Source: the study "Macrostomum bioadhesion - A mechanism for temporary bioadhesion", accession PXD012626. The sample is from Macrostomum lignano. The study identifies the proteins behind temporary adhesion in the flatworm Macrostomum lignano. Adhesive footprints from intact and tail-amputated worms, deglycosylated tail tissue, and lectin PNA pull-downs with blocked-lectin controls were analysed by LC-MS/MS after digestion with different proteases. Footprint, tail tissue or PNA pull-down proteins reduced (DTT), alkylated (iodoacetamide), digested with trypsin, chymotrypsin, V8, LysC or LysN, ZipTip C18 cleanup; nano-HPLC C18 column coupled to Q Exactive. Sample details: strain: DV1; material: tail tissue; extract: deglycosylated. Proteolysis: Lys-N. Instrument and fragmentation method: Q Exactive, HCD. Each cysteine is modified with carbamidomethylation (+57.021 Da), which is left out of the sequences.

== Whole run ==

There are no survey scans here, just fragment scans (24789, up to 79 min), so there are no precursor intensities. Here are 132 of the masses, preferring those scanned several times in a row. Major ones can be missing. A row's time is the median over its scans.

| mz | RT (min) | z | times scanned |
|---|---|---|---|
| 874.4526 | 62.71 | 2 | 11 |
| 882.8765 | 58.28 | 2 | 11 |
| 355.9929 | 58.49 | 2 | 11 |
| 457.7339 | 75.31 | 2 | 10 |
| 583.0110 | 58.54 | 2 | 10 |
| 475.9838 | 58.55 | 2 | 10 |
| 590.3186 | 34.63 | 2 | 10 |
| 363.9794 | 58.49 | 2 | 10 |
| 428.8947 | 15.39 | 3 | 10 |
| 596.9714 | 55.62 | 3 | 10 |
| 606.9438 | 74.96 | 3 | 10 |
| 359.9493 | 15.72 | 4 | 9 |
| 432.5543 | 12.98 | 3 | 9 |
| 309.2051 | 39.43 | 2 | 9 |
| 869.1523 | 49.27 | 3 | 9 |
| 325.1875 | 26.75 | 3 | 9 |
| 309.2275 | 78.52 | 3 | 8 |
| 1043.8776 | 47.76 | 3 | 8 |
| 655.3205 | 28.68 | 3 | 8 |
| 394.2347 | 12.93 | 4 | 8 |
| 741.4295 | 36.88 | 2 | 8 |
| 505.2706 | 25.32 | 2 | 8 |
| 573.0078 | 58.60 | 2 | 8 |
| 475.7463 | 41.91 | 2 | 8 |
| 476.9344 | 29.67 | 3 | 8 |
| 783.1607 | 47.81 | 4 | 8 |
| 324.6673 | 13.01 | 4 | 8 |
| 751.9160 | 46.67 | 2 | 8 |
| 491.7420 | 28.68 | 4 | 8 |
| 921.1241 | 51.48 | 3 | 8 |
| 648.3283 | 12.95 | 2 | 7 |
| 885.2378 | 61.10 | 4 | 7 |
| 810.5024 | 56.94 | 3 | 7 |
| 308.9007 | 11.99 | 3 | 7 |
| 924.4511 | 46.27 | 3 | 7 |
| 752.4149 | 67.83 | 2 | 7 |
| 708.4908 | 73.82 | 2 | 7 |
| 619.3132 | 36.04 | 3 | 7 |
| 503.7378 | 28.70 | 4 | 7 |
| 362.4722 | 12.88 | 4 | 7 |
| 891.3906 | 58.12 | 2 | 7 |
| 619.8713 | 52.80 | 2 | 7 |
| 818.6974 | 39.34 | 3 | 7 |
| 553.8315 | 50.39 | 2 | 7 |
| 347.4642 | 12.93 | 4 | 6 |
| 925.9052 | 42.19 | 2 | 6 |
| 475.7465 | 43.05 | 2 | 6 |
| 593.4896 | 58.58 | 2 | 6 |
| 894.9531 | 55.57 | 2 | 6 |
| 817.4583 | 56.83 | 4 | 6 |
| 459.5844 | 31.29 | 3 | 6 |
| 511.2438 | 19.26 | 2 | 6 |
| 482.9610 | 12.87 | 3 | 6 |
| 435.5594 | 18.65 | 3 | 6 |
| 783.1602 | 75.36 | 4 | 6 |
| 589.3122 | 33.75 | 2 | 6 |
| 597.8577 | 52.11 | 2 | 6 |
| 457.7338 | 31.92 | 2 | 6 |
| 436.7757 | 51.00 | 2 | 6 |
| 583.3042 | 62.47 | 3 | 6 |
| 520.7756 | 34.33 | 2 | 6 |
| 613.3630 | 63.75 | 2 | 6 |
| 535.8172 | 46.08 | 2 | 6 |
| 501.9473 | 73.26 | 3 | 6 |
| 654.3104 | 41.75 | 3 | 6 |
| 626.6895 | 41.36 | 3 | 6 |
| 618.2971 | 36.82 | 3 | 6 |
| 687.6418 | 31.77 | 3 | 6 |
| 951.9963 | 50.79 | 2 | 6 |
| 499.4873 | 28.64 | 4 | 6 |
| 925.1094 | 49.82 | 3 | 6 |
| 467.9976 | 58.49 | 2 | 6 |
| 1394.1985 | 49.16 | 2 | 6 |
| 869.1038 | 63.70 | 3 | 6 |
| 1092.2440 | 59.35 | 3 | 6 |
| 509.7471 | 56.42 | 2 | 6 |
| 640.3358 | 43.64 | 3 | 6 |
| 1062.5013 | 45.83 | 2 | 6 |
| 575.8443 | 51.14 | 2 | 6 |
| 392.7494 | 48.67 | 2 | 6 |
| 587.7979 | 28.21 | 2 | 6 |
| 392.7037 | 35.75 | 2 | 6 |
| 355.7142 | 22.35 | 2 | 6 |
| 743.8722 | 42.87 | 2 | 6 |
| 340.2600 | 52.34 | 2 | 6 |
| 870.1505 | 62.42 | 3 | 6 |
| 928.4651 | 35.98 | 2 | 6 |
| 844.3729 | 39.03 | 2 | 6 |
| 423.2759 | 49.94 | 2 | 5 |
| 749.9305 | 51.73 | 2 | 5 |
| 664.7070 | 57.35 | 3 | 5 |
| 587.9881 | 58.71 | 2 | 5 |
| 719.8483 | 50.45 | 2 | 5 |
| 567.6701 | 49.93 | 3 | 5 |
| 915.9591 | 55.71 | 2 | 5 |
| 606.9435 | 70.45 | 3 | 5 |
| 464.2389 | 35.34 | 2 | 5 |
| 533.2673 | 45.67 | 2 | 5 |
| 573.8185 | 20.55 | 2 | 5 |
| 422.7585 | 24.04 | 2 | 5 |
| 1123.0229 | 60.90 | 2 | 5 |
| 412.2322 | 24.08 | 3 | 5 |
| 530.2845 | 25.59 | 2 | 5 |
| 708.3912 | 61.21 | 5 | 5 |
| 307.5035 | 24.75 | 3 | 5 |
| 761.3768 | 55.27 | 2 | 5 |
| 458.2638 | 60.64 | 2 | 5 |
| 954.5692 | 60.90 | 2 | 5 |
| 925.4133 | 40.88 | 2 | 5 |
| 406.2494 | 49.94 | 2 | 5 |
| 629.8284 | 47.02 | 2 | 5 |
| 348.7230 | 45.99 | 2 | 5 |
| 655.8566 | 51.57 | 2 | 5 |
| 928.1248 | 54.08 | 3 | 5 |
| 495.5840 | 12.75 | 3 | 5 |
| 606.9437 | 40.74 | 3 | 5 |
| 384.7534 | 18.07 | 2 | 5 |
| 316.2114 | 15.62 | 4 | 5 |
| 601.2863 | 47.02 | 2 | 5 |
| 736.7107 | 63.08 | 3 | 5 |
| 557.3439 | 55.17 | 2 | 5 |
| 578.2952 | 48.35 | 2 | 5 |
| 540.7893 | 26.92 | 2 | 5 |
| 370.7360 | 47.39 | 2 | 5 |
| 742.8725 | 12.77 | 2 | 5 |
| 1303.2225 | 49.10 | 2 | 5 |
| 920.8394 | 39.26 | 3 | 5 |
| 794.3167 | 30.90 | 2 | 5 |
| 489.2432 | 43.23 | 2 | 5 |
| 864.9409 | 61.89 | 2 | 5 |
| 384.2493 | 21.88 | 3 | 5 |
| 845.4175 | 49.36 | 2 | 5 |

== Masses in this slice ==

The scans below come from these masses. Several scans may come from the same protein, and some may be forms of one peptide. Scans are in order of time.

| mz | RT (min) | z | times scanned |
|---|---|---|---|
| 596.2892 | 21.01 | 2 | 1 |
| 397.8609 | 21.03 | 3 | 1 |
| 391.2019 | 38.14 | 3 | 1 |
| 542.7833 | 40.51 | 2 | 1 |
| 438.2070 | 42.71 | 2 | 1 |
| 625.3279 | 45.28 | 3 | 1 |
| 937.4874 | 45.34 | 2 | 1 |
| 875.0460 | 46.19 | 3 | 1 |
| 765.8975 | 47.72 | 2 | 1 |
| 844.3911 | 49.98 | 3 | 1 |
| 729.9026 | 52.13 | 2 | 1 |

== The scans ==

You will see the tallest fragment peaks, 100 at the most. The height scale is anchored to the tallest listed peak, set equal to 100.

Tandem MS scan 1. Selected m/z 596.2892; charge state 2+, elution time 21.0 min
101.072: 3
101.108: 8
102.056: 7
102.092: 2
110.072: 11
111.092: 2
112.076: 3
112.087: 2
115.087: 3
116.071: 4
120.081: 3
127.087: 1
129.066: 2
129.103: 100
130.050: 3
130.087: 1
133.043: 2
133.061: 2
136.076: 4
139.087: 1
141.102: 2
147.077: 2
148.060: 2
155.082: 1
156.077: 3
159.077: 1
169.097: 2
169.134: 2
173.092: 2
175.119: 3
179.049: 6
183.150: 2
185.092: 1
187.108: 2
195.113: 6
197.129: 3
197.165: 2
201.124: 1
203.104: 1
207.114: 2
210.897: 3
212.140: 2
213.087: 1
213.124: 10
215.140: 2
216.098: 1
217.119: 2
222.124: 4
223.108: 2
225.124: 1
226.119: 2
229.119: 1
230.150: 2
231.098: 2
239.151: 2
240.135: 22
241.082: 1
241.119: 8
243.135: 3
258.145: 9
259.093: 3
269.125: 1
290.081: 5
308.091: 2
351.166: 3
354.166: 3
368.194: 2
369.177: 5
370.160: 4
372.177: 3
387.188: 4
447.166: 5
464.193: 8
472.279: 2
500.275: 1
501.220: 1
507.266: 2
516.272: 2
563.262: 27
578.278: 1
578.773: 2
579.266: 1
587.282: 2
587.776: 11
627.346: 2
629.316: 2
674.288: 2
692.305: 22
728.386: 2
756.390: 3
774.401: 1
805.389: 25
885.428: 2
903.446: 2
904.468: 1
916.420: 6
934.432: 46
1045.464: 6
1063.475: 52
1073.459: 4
Peptide: KEELEVREC - 0.99
Protein: Uncharacterized protein (BOX15_Mlig000986g19, A0A267FTQ5)
Peak identities: a1 at 101.108; imm(E) at 102.056; imm(R-NH3) at 112.087; imm(C(cam)) at 133.043; y1 at 179.049; internal EV-CO at 201.124; internal EL-CO at 215.140; internal EL-H2O at 225.124; internal EV at 229.119; a2 at 230.150; internal EE-CO at 231.098; b2-H2O at 240.135; internal EE-H2O at 241.082; b2-NH3 at 241.119; internal EL at 243.135; b2 at 258.145; internal EE at 259.093; y2-H2O at 290.081; y2 at 308.091; internal EEL-H2O at 354.166; b3-H2O at 369.177; b3-NH3 at 370.160; internal EEL at 372.177; b3 at 387.188; y3-NH3 at 447.166; y3 at 464.193; a4 at 472.279; b4 at 500.275; internal EELE at 501.220; b8^2 at 507.266; y4 at 563.262; p-H2O^2 at 587.282; p-NH3^2 at 587.776; b5 at 629.316; y5-H2O at 674.288; y5 at 692.305; b6 at 728.386; y6 at 805.389; y7-H2O at 916.420; y7 at 934.432; y8-H2O at 1045.464; y8 at 1063.475

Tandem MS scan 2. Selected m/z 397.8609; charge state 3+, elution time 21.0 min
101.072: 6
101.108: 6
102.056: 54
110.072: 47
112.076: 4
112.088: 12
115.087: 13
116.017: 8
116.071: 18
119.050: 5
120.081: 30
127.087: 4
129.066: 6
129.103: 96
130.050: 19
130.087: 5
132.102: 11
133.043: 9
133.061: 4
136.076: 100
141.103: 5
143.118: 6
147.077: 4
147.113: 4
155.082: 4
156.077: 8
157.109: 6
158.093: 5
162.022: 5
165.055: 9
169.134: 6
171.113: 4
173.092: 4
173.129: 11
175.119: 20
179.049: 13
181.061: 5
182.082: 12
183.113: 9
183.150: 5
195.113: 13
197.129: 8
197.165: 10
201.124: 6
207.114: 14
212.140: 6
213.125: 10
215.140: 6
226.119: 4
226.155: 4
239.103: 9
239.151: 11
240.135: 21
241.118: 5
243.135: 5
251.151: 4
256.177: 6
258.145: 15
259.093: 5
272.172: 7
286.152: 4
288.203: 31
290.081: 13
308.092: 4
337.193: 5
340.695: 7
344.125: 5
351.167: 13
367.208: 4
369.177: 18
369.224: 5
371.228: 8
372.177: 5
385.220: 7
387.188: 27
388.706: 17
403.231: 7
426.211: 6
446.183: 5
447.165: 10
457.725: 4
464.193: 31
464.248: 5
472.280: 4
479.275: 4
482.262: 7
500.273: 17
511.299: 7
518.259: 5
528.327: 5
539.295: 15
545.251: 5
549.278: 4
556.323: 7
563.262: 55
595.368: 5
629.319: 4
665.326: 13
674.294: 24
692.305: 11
The same neutral mass as scan 1, in a different charge state and at about the same time. The peaks in common include scan 1's b3, b4, b5, y1, y2, y3, y4 and y5.
Peptide: KEELEVREC - 0.99
Protein: Uncharacterized protein (BOX15_Mlig000986g19, A0A267FTQ5)
Peak identities: a1 at 101.108; imm(E) at 102.056; imm(R-NH3) at 112.088; imm(C(cam)) at 133.043; y1 at 179.049; b2-H2O at 240.135; b2-NH3 at 241.118; b2 at 258.145; y2-H2O at 290.081; y2 at 308.092; internal EVR-H2O at 367.208; b3-H2O at 369.177; internal EEL at 372.177; internal EVR at 385.220; b3 at 387.188; y3-H2O at 446.183; y3-NH3 at 447.165; y3 at 464.193; a4 at 472.280; b4-H2O at 482.262; b4 at 500.273; y4-H2O at 545.251; y4 at 563.262; b5 at 629.319; y5-H2O at 674.294; y5 at 692.305

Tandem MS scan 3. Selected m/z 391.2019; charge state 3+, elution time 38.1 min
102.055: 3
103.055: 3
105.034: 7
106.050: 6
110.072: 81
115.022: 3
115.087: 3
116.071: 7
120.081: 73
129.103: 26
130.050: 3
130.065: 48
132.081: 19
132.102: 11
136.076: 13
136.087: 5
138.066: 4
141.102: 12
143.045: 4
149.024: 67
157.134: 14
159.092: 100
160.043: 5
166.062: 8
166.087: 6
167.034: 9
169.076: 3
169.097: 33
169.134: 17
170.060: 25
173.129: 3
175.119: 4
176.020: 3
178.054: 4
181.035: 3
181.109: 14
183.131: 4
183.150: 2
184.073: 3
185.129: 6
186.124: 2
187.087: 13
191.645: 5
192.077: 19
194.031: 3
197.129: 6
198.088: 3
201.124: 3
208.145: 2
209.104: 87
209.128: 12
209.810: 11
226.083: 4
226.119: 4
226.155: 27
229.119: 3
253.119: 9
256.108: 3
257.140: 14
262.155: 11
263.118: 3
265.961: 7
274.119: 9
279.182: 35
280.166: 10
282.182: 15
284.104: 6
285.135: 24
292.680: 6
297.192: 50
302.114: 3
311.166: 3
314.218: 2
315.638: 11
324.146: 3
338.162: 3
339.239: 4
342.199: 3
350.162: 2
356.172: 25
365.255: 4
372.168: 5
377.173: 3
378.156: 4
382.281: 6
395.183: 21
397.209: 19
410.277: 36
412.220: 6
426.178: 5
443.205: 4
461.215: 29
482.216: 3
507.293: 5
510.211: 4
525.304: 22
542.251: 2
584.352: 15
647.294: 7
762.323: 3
Peptide: KPAIDWAHFS - 0.99
Protein: ATP synthase subunit d, mitochondrial (A0A1I8I4Q9)
Peak identities: y1 at 106.050; imm(H) at 110.072; imm(F) at 120.081; imm(W) at 159.092; b4-NH3^2 at 197.129; b2-H2O at 208.145; b2-NH3 at 209.128; b2 at 226.155; y2 at 253.119; b3-H2O at 279.182; b3-NH3 at 280.166; internal PAI at 282.182; b3 at 297.192; internal AHF at 356.172; y3-H2O at 372.168; a4 at 382.281; internal WAH at 395.183; internal PAID at 397.209; b4 at 410.277; y4-H2O at 443.205; y4 at 461.215; b5-H2O at 507.293; internal DWAH at 510.211; b5 at 525.304; internal WAHF at 542.251; y5 at 647.294; y6 at 762.323

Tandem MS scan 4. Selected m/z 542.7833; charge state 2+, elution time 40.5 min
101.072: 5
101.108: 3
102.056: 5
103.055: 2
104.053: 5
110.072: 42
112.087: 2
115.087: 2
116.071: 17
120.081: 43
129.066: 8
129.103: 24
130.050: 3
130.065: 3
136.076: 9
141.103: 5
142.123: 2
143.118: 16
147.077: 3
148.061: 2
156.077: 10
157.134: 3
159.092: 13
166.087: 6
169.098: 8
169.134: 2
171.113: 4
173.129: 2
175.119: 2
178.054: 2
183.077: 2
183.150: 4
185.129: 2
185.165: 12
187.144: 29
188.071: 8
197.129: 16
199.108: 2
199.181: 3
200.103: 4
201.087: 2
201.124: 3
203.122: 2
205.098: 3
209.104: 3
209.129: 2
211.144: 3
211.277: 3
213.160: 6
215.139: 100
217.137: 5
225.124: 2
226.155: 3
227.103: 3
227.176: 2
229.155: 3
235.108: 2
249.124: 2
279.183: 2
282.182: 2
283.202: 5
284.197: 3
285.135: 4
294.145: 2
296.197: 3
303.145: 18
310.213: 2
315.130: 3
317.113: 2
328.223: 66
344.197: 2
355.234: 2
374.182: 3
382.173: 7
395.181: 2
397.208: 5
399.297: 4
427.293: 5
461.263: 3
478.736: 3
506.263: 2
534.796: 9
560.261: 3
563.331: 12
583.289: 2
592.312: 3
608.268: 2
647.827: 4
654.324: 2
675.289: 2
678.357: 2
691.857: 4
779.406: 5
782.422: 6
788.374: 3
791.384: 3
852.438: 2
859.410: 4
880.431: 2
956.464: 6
Against scan 3, the neutral mass is about 87.03 Da lighter. Shared peaks include scan 3's b2. Shifted by that mass: scan 3's y2 to 166.087 (y1 here), y4 to 374.182 (y3 here), y5 to 560.261 (y4 here), y6 to 675.289 (y5 here).
Peptide: KPAIDWAHF - 0.99
Protein: ATP synthase subunit d, mitochondrial (A0A1I8I4Q9)
Peak identities: a1 at 101.108; imm(H) at 110.072; imm(F) at 120.081; imm(W) at 159.092; y1 at 166.087; b4-NH3^2 at 197.129; b2-NH3 at 209.129; b2 at 226.155; b3-H2O at 279.183; internal PAI at 282.182; y2-H2O at 285.135; y2 at 303.145; y3 at 374.182; internal WAH at 395.181; internal PAID at 397.208; y8^2 at 478.736; y4 at 560.261; internal PAIDW at 583.289; internal PAIDWA at 654.324; y5 at 675.289; b7 at 782.422; y6 at 788.374; y7 at 859.410; y8 at 956.464

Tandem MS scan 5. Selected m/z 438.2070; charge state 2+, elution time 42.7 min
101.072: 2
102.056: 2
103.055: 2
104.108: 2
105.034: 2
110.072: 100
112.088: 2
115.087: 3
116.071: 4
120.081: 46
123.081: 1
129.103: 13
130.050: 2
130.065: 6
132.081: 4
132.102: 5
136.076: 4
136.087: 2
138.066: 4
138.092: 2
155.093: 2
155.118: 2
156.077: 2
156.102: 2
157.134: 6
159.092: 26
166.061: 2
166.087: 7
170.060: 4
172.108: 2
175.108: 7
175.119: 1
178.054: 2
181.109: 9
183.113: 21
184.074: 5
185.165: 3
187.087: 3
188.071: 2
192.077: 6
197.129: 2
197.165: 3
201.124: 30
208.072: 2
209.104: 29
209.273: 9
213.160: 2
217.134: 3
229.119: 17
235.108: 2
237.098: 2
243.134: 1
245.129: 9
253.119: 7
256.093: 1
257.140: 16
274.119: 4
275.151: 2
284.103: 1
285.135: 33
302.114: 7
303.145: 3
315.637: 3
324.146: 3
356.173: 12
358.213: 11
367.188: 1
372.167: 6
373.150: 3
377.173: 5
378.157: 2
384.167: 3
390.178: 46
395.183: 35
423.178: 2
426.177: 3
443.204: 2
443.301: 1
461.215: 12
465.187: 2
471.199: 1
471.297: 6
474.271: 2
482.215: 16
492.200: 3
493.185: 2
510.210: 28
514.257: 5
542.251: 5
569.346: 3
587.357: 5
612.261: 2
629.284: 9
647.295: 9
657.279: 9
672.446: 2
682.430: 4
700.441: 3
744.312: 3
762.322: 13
Relative to scan 3, the neutral mass is about 296.18 Da lighter. Recurring here: that scan's y2, y4, y5 and y6. Shifted by that mass: scan 3's b5 to 229.119 (b2 here).
Peptide: IDWAHFS - 0.99
Protein: ATP synthase subunit d, mitochondrial (A0A1I8I4Q9)
Peak identities: imm(H) at 110.072; imm(F) at 120.081; imm(W) at 159.092; internal AH-CO at 181.109; a2 at 201.124; internal AH at 209.104; b2 at 229.119; y2-H2O at 235.108; y2 at 253.119; internal HF-CO at 257.140; internal DW-CO at 274.119; internal HF at 285.135; internal DW at 302.114; b5-H2O^2 at 303.145; internal AHF at 356.173; y3-H2O at 372.167; internal DWA at 373.150; y3 at 390.178; internal WAH at 395.183; y4-H2O at 443.204; y4 at 461.215; internal DWAH at 510.210; internal WAHF at 542.251; y5-H2O at 629.284; y5 at 647.295; y6-H2O at 744.312; y6 at 762.322

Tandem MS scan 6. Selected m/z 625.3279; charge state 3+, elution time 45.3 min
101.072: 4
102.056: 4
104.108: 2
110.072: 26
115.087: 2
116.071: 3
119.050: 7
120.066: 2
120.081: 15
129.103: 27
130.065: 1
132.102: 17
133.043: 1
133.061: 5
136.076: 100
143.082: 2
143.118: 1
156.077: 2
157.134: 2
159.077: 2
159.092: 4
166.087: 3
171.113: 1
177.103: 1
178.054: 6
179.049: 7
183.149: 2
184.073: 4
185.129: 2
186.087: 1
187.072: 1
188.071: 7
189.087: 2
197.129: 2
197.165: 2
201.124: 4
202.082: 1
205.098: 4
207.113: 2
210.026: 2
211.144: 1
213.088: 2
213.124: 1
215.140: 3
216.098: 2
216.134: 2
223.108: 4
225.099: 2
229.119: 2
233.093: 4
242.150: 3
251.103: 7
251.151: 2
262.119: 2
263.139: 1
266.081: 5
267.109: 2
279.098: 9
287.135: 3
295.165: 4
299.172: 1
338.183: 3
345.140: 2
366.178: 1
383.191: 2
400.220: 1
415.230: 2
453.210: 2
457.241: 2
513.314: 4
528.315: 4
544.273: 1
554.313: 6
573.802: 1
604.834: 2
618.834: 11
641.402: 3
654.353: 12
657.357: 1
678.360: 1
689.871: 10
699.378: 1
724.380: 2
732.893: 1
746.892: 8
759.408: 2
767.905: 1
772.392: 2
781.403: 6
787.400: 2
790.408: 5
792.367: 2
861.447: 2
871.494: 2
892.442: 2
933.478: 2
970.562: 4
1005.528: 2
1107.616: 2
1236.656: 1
Peptide: KSQALLTEVHEAANSYL - 0.99
Protein: a variant or close relative of ATP synthase subunit d, mitochondrial (A0A1I8I4Q9)
Peak identities: imm(Q) at 101.072; imm(E) at 102.056; imm(H) at 110.072; internal AA-CO at 115.087; y1 at 132.102; imm(Y) at 136.076; internal AA at 143.082; internal AL-CO at 157.134; internal NS-H2O at 184.073; internal AL at 185.129; internal AN at 186.087; internal LT-H2O at 197.129; internal EV-CO at 201.124; internal NS at 202.082; internal LT at 215.140; internal SQ at 216.098; b2 at 216.134; internal SY-CO at 223.108; internal EV at 229.119; internal SY-H2O at 233.093; internal SY at 251.103; internal HE at 267.109; internal SQA at 287.135; y2 at 295.165; internal EVH at 366.178; internal SQAL at 400.220; b4 at 415.230; b5 at 528.315; b10^2 at 554.313; b11^2 at 618.834; b6 at 641.402; b12^2 at 654.353; b13^2 at 689.871; b14^2 at 746.892; b15-H2O^2 at 781.403; b15^2 at 790.408; b8 at 871.494; b9 at 970.562; b10 at 1107.616; b11 at 1236.656

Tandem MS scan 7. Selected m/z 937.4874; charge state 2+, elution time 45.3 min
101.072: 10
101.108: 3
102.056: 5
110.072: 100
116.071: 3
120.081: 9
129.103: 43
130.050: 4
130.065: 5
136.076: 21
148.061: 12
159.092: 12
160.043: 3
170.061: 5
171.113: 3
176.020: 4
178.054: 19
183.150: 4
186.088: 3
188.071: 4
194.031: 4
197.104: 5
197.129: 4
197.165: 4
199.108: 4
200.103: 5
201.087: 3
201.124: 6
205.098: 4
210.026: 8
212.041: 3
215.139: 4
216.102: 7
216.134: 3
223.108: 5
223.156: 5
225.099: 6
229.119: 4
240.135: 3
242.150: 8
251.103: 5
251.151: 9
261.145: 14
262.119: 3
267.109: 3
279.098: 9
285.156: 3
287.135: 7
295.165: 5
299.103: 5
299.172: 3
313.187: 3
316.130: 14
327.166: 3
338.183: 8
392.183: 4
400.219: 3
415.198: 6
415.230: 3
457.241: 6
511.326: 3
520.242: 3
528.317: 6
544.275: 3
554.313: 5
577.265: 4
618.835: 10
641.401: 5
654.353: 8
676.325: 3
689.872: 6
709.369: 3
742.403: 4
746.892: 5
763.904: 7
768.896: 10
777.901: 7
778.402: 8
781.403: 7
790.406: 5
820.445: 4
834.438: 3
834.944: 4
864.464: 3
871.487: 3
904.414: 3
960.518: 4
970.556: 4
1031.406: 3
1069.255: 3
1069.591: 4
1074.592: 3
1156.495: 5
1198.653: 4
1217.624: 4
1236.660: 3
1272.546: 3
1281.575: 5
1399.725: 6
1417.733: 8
Same neutral mass as scan 6, at another charge and at about the same time. Shared peaks include scan 6's b10^2, b11, b11^2, b12^2, b13^2, b14^2, b15^2 and y2.
Peptide: KSQALLTEVHEAANSYL - 0.99
Protein: a variant or close relative of ATP synthase subunit d, mitochondrial (A0A1I8I4Q9)
Peak identities: imm(Q) at 101.072; a1 at 101.108; imm(E) at 102.056; imm(H) at 110.072; imm(Y) at 136.076; b2-NH3 at 199.108; b2 at 216.134; internal SQA at 287.135; y2 at 295.165; internal QAL at 313.187; b3-NH3 at 327.166; internal SQAL at 400.219; b4 at 415.230; b5 at 528.317; b10^2 at 554.313; b11^2 at 618.835; b6 at 641.401; b12^2 at 654.353; b13^2 at 689.872; b14^2 at 746.892; b15-H2O^2 at 781.403; b15^2 at 790.406; b8 at 871.487; y8 at 904.414; b9 at 970.556; b11 at 1236.660

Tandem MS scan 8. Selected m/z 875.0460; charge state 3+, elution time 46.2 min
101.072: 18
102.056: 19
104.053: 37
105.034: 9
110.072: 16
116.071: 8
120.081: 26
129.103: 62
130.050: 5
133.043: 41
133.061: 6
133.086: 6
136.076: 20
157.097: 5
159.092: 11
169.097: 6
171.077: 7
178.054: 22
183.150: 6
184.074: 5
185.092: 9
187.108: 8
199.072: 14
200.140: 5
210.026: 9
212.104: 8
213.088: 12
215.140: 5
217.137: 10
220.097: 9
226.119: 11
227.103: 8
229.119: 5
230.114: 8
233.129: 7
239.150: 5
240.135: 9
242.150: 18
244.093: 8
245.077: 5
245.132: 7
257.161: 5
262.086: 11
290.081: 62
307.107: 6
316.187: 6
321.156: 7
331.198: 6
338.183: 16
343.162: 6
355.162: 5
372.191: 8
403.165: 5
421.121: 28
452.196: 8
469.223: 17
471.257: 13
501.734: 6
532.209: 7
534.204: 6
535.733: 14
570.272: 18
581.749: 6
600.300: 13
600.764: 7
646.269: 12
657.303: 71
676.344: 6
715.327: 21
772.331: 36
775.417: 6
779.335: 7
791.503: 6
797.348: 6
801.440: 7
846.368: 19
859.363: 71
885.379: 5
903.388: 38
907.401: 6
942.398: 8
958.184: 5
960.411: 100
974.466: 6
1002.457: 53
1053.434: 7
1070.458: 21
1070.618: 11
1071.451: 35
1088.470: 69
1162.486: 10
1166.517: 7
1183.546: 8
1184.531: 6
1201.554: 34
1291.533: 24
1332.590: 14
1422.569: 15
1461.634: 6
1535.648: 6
Peptide: KQDVEDMGVCEMLQTSDSTMRY - 0.99
Protein: Uncharacterized protein (BOX15_Mlig000986g19, A0A267FTQ5)
Peak identities: imm(Q) at 101.072; imm(E) at 102.056; imm(M) at 104.053; internal GV-CO at 129.103; imm(C(cam)) at 133.043; imm(Y) at 136.076; internal GV at 157.097; internal QT-H2O at 212.104; internal ML-CO at 217.137; internal VE at 229.119; internal QT at 230.114; b2-H2O at 239.150; b2-NH3 at 240.135; internal LQ at 242.150; internal QD at 244.093; internal ED at 245.077; internal ML at 245.132; b2 at 257.161; internal CE-CO at 262.086; internal CE at 290.081; y2-NH3 at 321.156; y2 at 338.183; internal QDV at 343.162; b3-NH3 at 355.162; b3 at 372.191; internal DMGV at 403.165; internal CEM at 421.121; b8^2 at 452.196; y3 at 469.223; b4 at 471.257; b9^2 at 501.734; internal CEML at 534.204; y9-H2O^2 at 535.733; y4 at 570.272; b10^2 at 581.749; b5 at 600.300; b11^2 at 646.269; y5 at 657.303; b6 at 715.327; y6 at 772.331; b7 at 846.368; y7 at 859.363; b8-H2O at 885.379; b8 at 903.388; y8-H2O at 942.398; y8 at 960.411; a9 at 974.466; b9 at 1002.457; y9-H2O at 1070.458; y9-NH3 at 1071.451; y9 at 1088.470; b10 at 1162.486; y10-H2O at 1183.546; y10-NH3 at 1184.531; y10 at 1201.554; b11 at 1291.533; y11 at 1332.590; b12 at 1422.569; y12 at 1461.634; b13 at 1535.648

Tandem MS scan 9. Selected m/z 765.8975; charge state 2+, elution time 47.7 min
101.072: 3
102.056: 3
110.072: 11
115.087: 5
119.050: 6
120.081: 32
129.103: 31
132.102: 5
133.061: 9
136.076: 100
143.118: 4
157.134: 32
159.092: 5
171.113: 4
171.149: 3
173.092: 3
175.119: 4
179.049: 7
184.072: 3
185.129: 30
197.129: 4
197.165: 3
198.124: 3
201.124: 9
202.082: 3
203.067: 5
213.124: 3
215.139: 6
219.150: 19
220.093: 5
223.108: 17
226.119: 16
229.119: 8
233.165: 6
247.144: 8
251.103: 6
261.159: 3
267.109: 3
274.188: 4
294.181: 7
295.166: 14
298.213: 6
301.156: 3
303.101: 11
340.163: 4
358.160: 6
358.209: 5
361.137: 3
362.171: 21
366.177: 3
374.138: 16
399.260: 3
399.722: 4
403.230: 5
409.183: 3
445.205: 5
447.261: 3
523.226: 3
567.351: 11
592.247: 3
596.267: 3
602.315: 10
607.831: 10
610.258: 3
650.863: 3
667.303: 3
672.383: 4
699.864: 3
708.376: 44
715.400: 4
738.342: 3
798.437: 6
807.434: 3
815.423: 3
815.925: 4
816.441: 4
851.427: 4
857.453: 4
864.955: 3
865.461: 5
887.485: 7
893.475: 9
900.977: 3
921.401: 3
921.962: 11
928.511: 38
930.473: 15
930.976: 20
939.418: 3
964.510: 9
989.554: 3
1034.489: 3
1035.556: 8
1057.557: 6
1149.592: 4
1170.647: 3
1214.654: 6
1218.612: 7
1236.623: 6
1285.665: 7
Against scan 7, the neutral mass is about 343.18 Da lighter. The peaks in common include that scan's y2. Shifted by that mass: scan 7's b6 to 298.213 (b3 here), b11 to 893.475 (b8 here).
Peptide: ALLTEVHEAANSYL - 0.98
Protein: a variant or close relative of ATP synthase subunit d, mitochondrial (A0A1I8I4Q9)
Peak identities: imm(E) at 102.056; imm(H) at 110.072; y1 at 132.102; imm(Y) at 136.076; a2 at 157.134; b2 at 185.129; y2 at 295.166; b3 at 298.213; internal EVH at 366.177; b4 at 399.260; internal HEAA at 409.183; b8 at 893.475; b9 at 964.510; b10 at 1035.556; b11 at 1149.592; b12-H2O at 1218.612; b12 at 1236.623

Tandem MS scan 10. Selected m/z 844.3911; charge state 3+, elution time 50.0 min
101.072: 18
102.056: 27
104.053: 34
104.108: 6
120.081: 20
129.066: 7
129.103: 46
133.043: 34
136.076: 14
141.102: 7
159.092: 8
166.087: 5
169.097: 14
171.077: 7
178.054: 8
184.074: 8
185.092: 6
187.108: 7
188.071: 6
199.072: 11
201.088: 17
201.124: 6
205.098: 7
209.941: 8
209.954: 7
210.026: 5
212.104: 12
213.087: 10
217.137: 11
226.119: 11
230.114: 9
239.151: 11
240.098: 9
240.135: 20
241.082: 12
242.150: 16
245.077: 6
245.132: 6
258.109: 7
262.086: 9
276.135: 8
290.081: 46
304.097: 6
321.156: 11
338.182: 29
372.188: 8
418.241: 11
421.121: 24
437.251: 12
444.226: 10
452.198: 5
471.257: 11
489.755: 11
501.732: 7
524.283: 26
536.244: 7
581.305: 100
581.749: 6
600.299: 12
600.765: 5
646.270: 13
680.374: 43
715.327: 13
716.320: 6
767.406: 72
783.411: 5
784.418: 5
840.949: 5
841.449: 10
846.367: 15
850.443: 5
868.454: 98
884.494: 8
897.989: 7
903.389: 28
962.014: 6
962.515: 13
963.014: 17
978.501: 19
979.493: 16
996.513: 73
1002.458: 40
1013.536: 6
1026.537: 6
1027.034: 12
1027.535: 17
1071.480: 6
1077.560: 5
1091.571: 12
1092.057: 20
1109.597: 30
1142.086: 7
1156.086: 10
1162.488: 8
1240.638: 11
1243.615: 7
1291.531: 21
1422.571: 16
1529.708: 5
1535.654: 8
Peptide: KQDVEDMGVCEMLQTSVGSVRY - 0.99
Protein: Uncharacterized protein (BOX15_Mlig000986g19, A0A267FTQ5)
Peak identities: imm(Q) at 101.072; imm(E) at 102.056; imm(M) at 104.053; imm(C(cam)) at 133.043; imm(Y) at 136.076; internal SV-H2O at 169.097; internal SV at 187.108; internal QT-H2O at 212.104; internal ML-CO at 217.137; internal QT at 230.114; b2-H2O at 239.151; b2-NH3 at 240.135; internal LQ at 242.150; internal ED at 245.077; internal ML at 245.132; internal CE-CO at 262.086; internal CE at 290.081; internal DMG at 304.097; y2-NH3 at 321.156; y2 at 338.182; b3 at 372.188; internal CEM at 421.121; y3 at 437.251; b8^2 at 452.198; b4 at 471.257; y9-H2O^2 at 489.755; b9^2 at 501.732; y4 at 524.283; y5 at 581.305; b10^2 at 581.749; b5 at 600.299; b11^2 at 646.270; y6 at 680.374; b6 at 715.327; y7 at 767.406; b7 at 846.367; y8-H2O at 850.443; y8 at 868.454; b8 at 903.389; y9-H2O at 978.501; y9-NH3 at 979.493; y9 at 996.513; b9 at 1002.458; y19-H2O^2 at 1071.480; y10 at 1109.597; b10 at 1162.488; y11 at 1240.638; b11 at 1291.531; b12 at 1422.571; y13 at 1529.708; b13 at 1535.654

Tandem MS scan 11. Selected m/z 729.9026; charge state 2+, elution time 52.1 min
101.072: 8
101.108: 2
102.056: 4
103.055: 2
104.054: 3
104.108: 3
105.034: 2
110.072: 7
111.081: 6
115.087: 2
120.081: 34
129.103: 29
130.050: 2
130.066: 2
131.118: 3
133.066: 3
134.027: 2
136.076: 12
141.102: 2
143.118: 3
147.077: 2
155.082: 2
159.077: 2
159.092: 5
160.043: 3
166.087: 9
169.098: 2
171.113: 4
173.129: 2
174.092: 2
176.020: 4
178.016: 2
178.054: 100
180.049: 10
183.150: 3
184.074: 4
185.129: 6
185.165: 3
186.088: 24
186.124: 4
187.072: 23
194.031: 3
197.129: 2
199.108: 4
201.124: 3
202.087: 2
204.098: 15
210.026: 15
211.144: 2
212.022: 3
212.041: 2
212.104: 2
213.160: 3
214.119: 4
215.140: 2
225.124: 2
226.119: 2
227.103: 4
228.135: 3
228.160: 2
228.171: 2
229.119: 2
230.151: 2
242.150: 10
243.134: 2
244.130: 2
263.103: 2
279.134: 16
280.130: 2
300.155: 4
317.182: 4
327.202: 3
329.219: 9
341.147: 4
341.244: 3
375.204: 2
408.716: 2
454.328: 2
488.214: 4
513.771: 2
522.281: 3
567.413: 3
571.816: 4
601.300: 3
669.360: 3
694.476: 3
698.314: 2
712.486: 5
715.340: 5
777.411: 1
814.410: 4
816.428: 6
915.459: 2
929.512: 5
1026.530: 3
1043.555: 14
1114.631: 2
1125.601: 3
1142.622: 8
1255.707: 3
Peptide: KVTPENFLNVLQG - 0.99
Protein: Hemoglobinase (BOX15_Mlig022794g3, A0A267DPL3) (or a close relative)
Peak identities: imm(Q) at 101.072; a1 at 101.108; imm(E) at 102.056; imm(F) at 120.081; y2-H2O at 186.088; y2-NH3 at 187.072; y2 at 204.098; b2-NH3 at 211.144; b2 at 228.171; y3-NH3 at 300.155; y3 at 317.182; internal LNV at 327.202; b3 at 329.219; internal PEN at 341.147; internal NFL at 375.204; b7^2 at 408.716; internal PENF at 488.214; b9-NH3^2 at 513.771; b9^2 at 522.281; b10^2 at 571.816; internal PENFL at 601.300; b6 at 669.360; internal PENFLN at 715.340; b7 at 816.428; b8 at 929.512; b9-NH3 at 1026.530; b9 at 1043.555; a10 at 1114.631; b10-NH3 at 1125.601; b10 at 1142.622; b11 at 1255.707

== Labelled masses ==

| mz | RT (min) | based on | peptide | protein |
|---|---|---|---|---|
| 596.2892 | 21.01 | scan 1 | KEELEVREC | Uncharacterized protein (A0A267FTQ5) |
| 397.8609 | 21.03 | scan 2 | KEELEVREC | Uncharacterized protein (A0A267FTQ5) |
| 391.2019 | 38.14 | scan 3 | KPAIDWAHFS | ATP synthase subunit d, mitochondrial (A0A1I8I4Q9) |
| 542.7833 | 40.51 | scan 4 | KPAIDWAHF | ATP synthase subunit d, mitochondrial (A0A1I8I4Q9) |
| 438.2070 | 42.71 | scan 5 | IDWAHFS | ATP synthase subunit d, mitochondrial (A0A1I8I4Q9) |
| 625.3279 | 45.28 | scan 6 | KSQALLTEVHEAANSYL | a variant or close relative of ATP synthase subunit d, mitochondrial (A0A1I8I4Q9) |
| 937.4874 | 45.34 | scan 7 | KSQALLTEVHEAANSYL | a variant or close relative of ATP synthase subunit d, mitochondrial (A0A1I8I4Q9) |
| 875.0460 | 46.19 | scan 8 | KQDVEDMGVCEMLQTSDSTMRY | Uncharacterized protein (A0A267FTQ5) |
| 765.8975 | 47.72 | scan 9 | ALLTEVHEAANSYL | a variant or close relative of ATP synthase subunit d, mitochondrial (A0A1I8I4Q9) |
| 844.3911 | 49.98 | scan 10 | KQDVEDMGVCEMLQTSVGSVRY | Uncharacterized protein (A0A267FTQ5) |
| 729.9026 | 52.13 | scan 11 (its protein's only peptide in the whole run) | KVTPENFLNVLQG | Hemoglobinase (A0A267DPL3) (or a close relative) (rests on one peptide) |

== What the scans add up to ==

- Scans 1, 2, 8 and 10: 3 peptides of Uncharacterized protein (BOX15_Mlig000986g19, A0A267FTQ5). These scans cover residues 1036-1044, 1106-1127 and 1290-1311 of its 1826 residues.
- Scans 3, 4, 5, 6, 7 and 9: 5 peptides of ATP synthase subunit d, mitochondrial (A0A1I8I4Q9) or of its close relatives.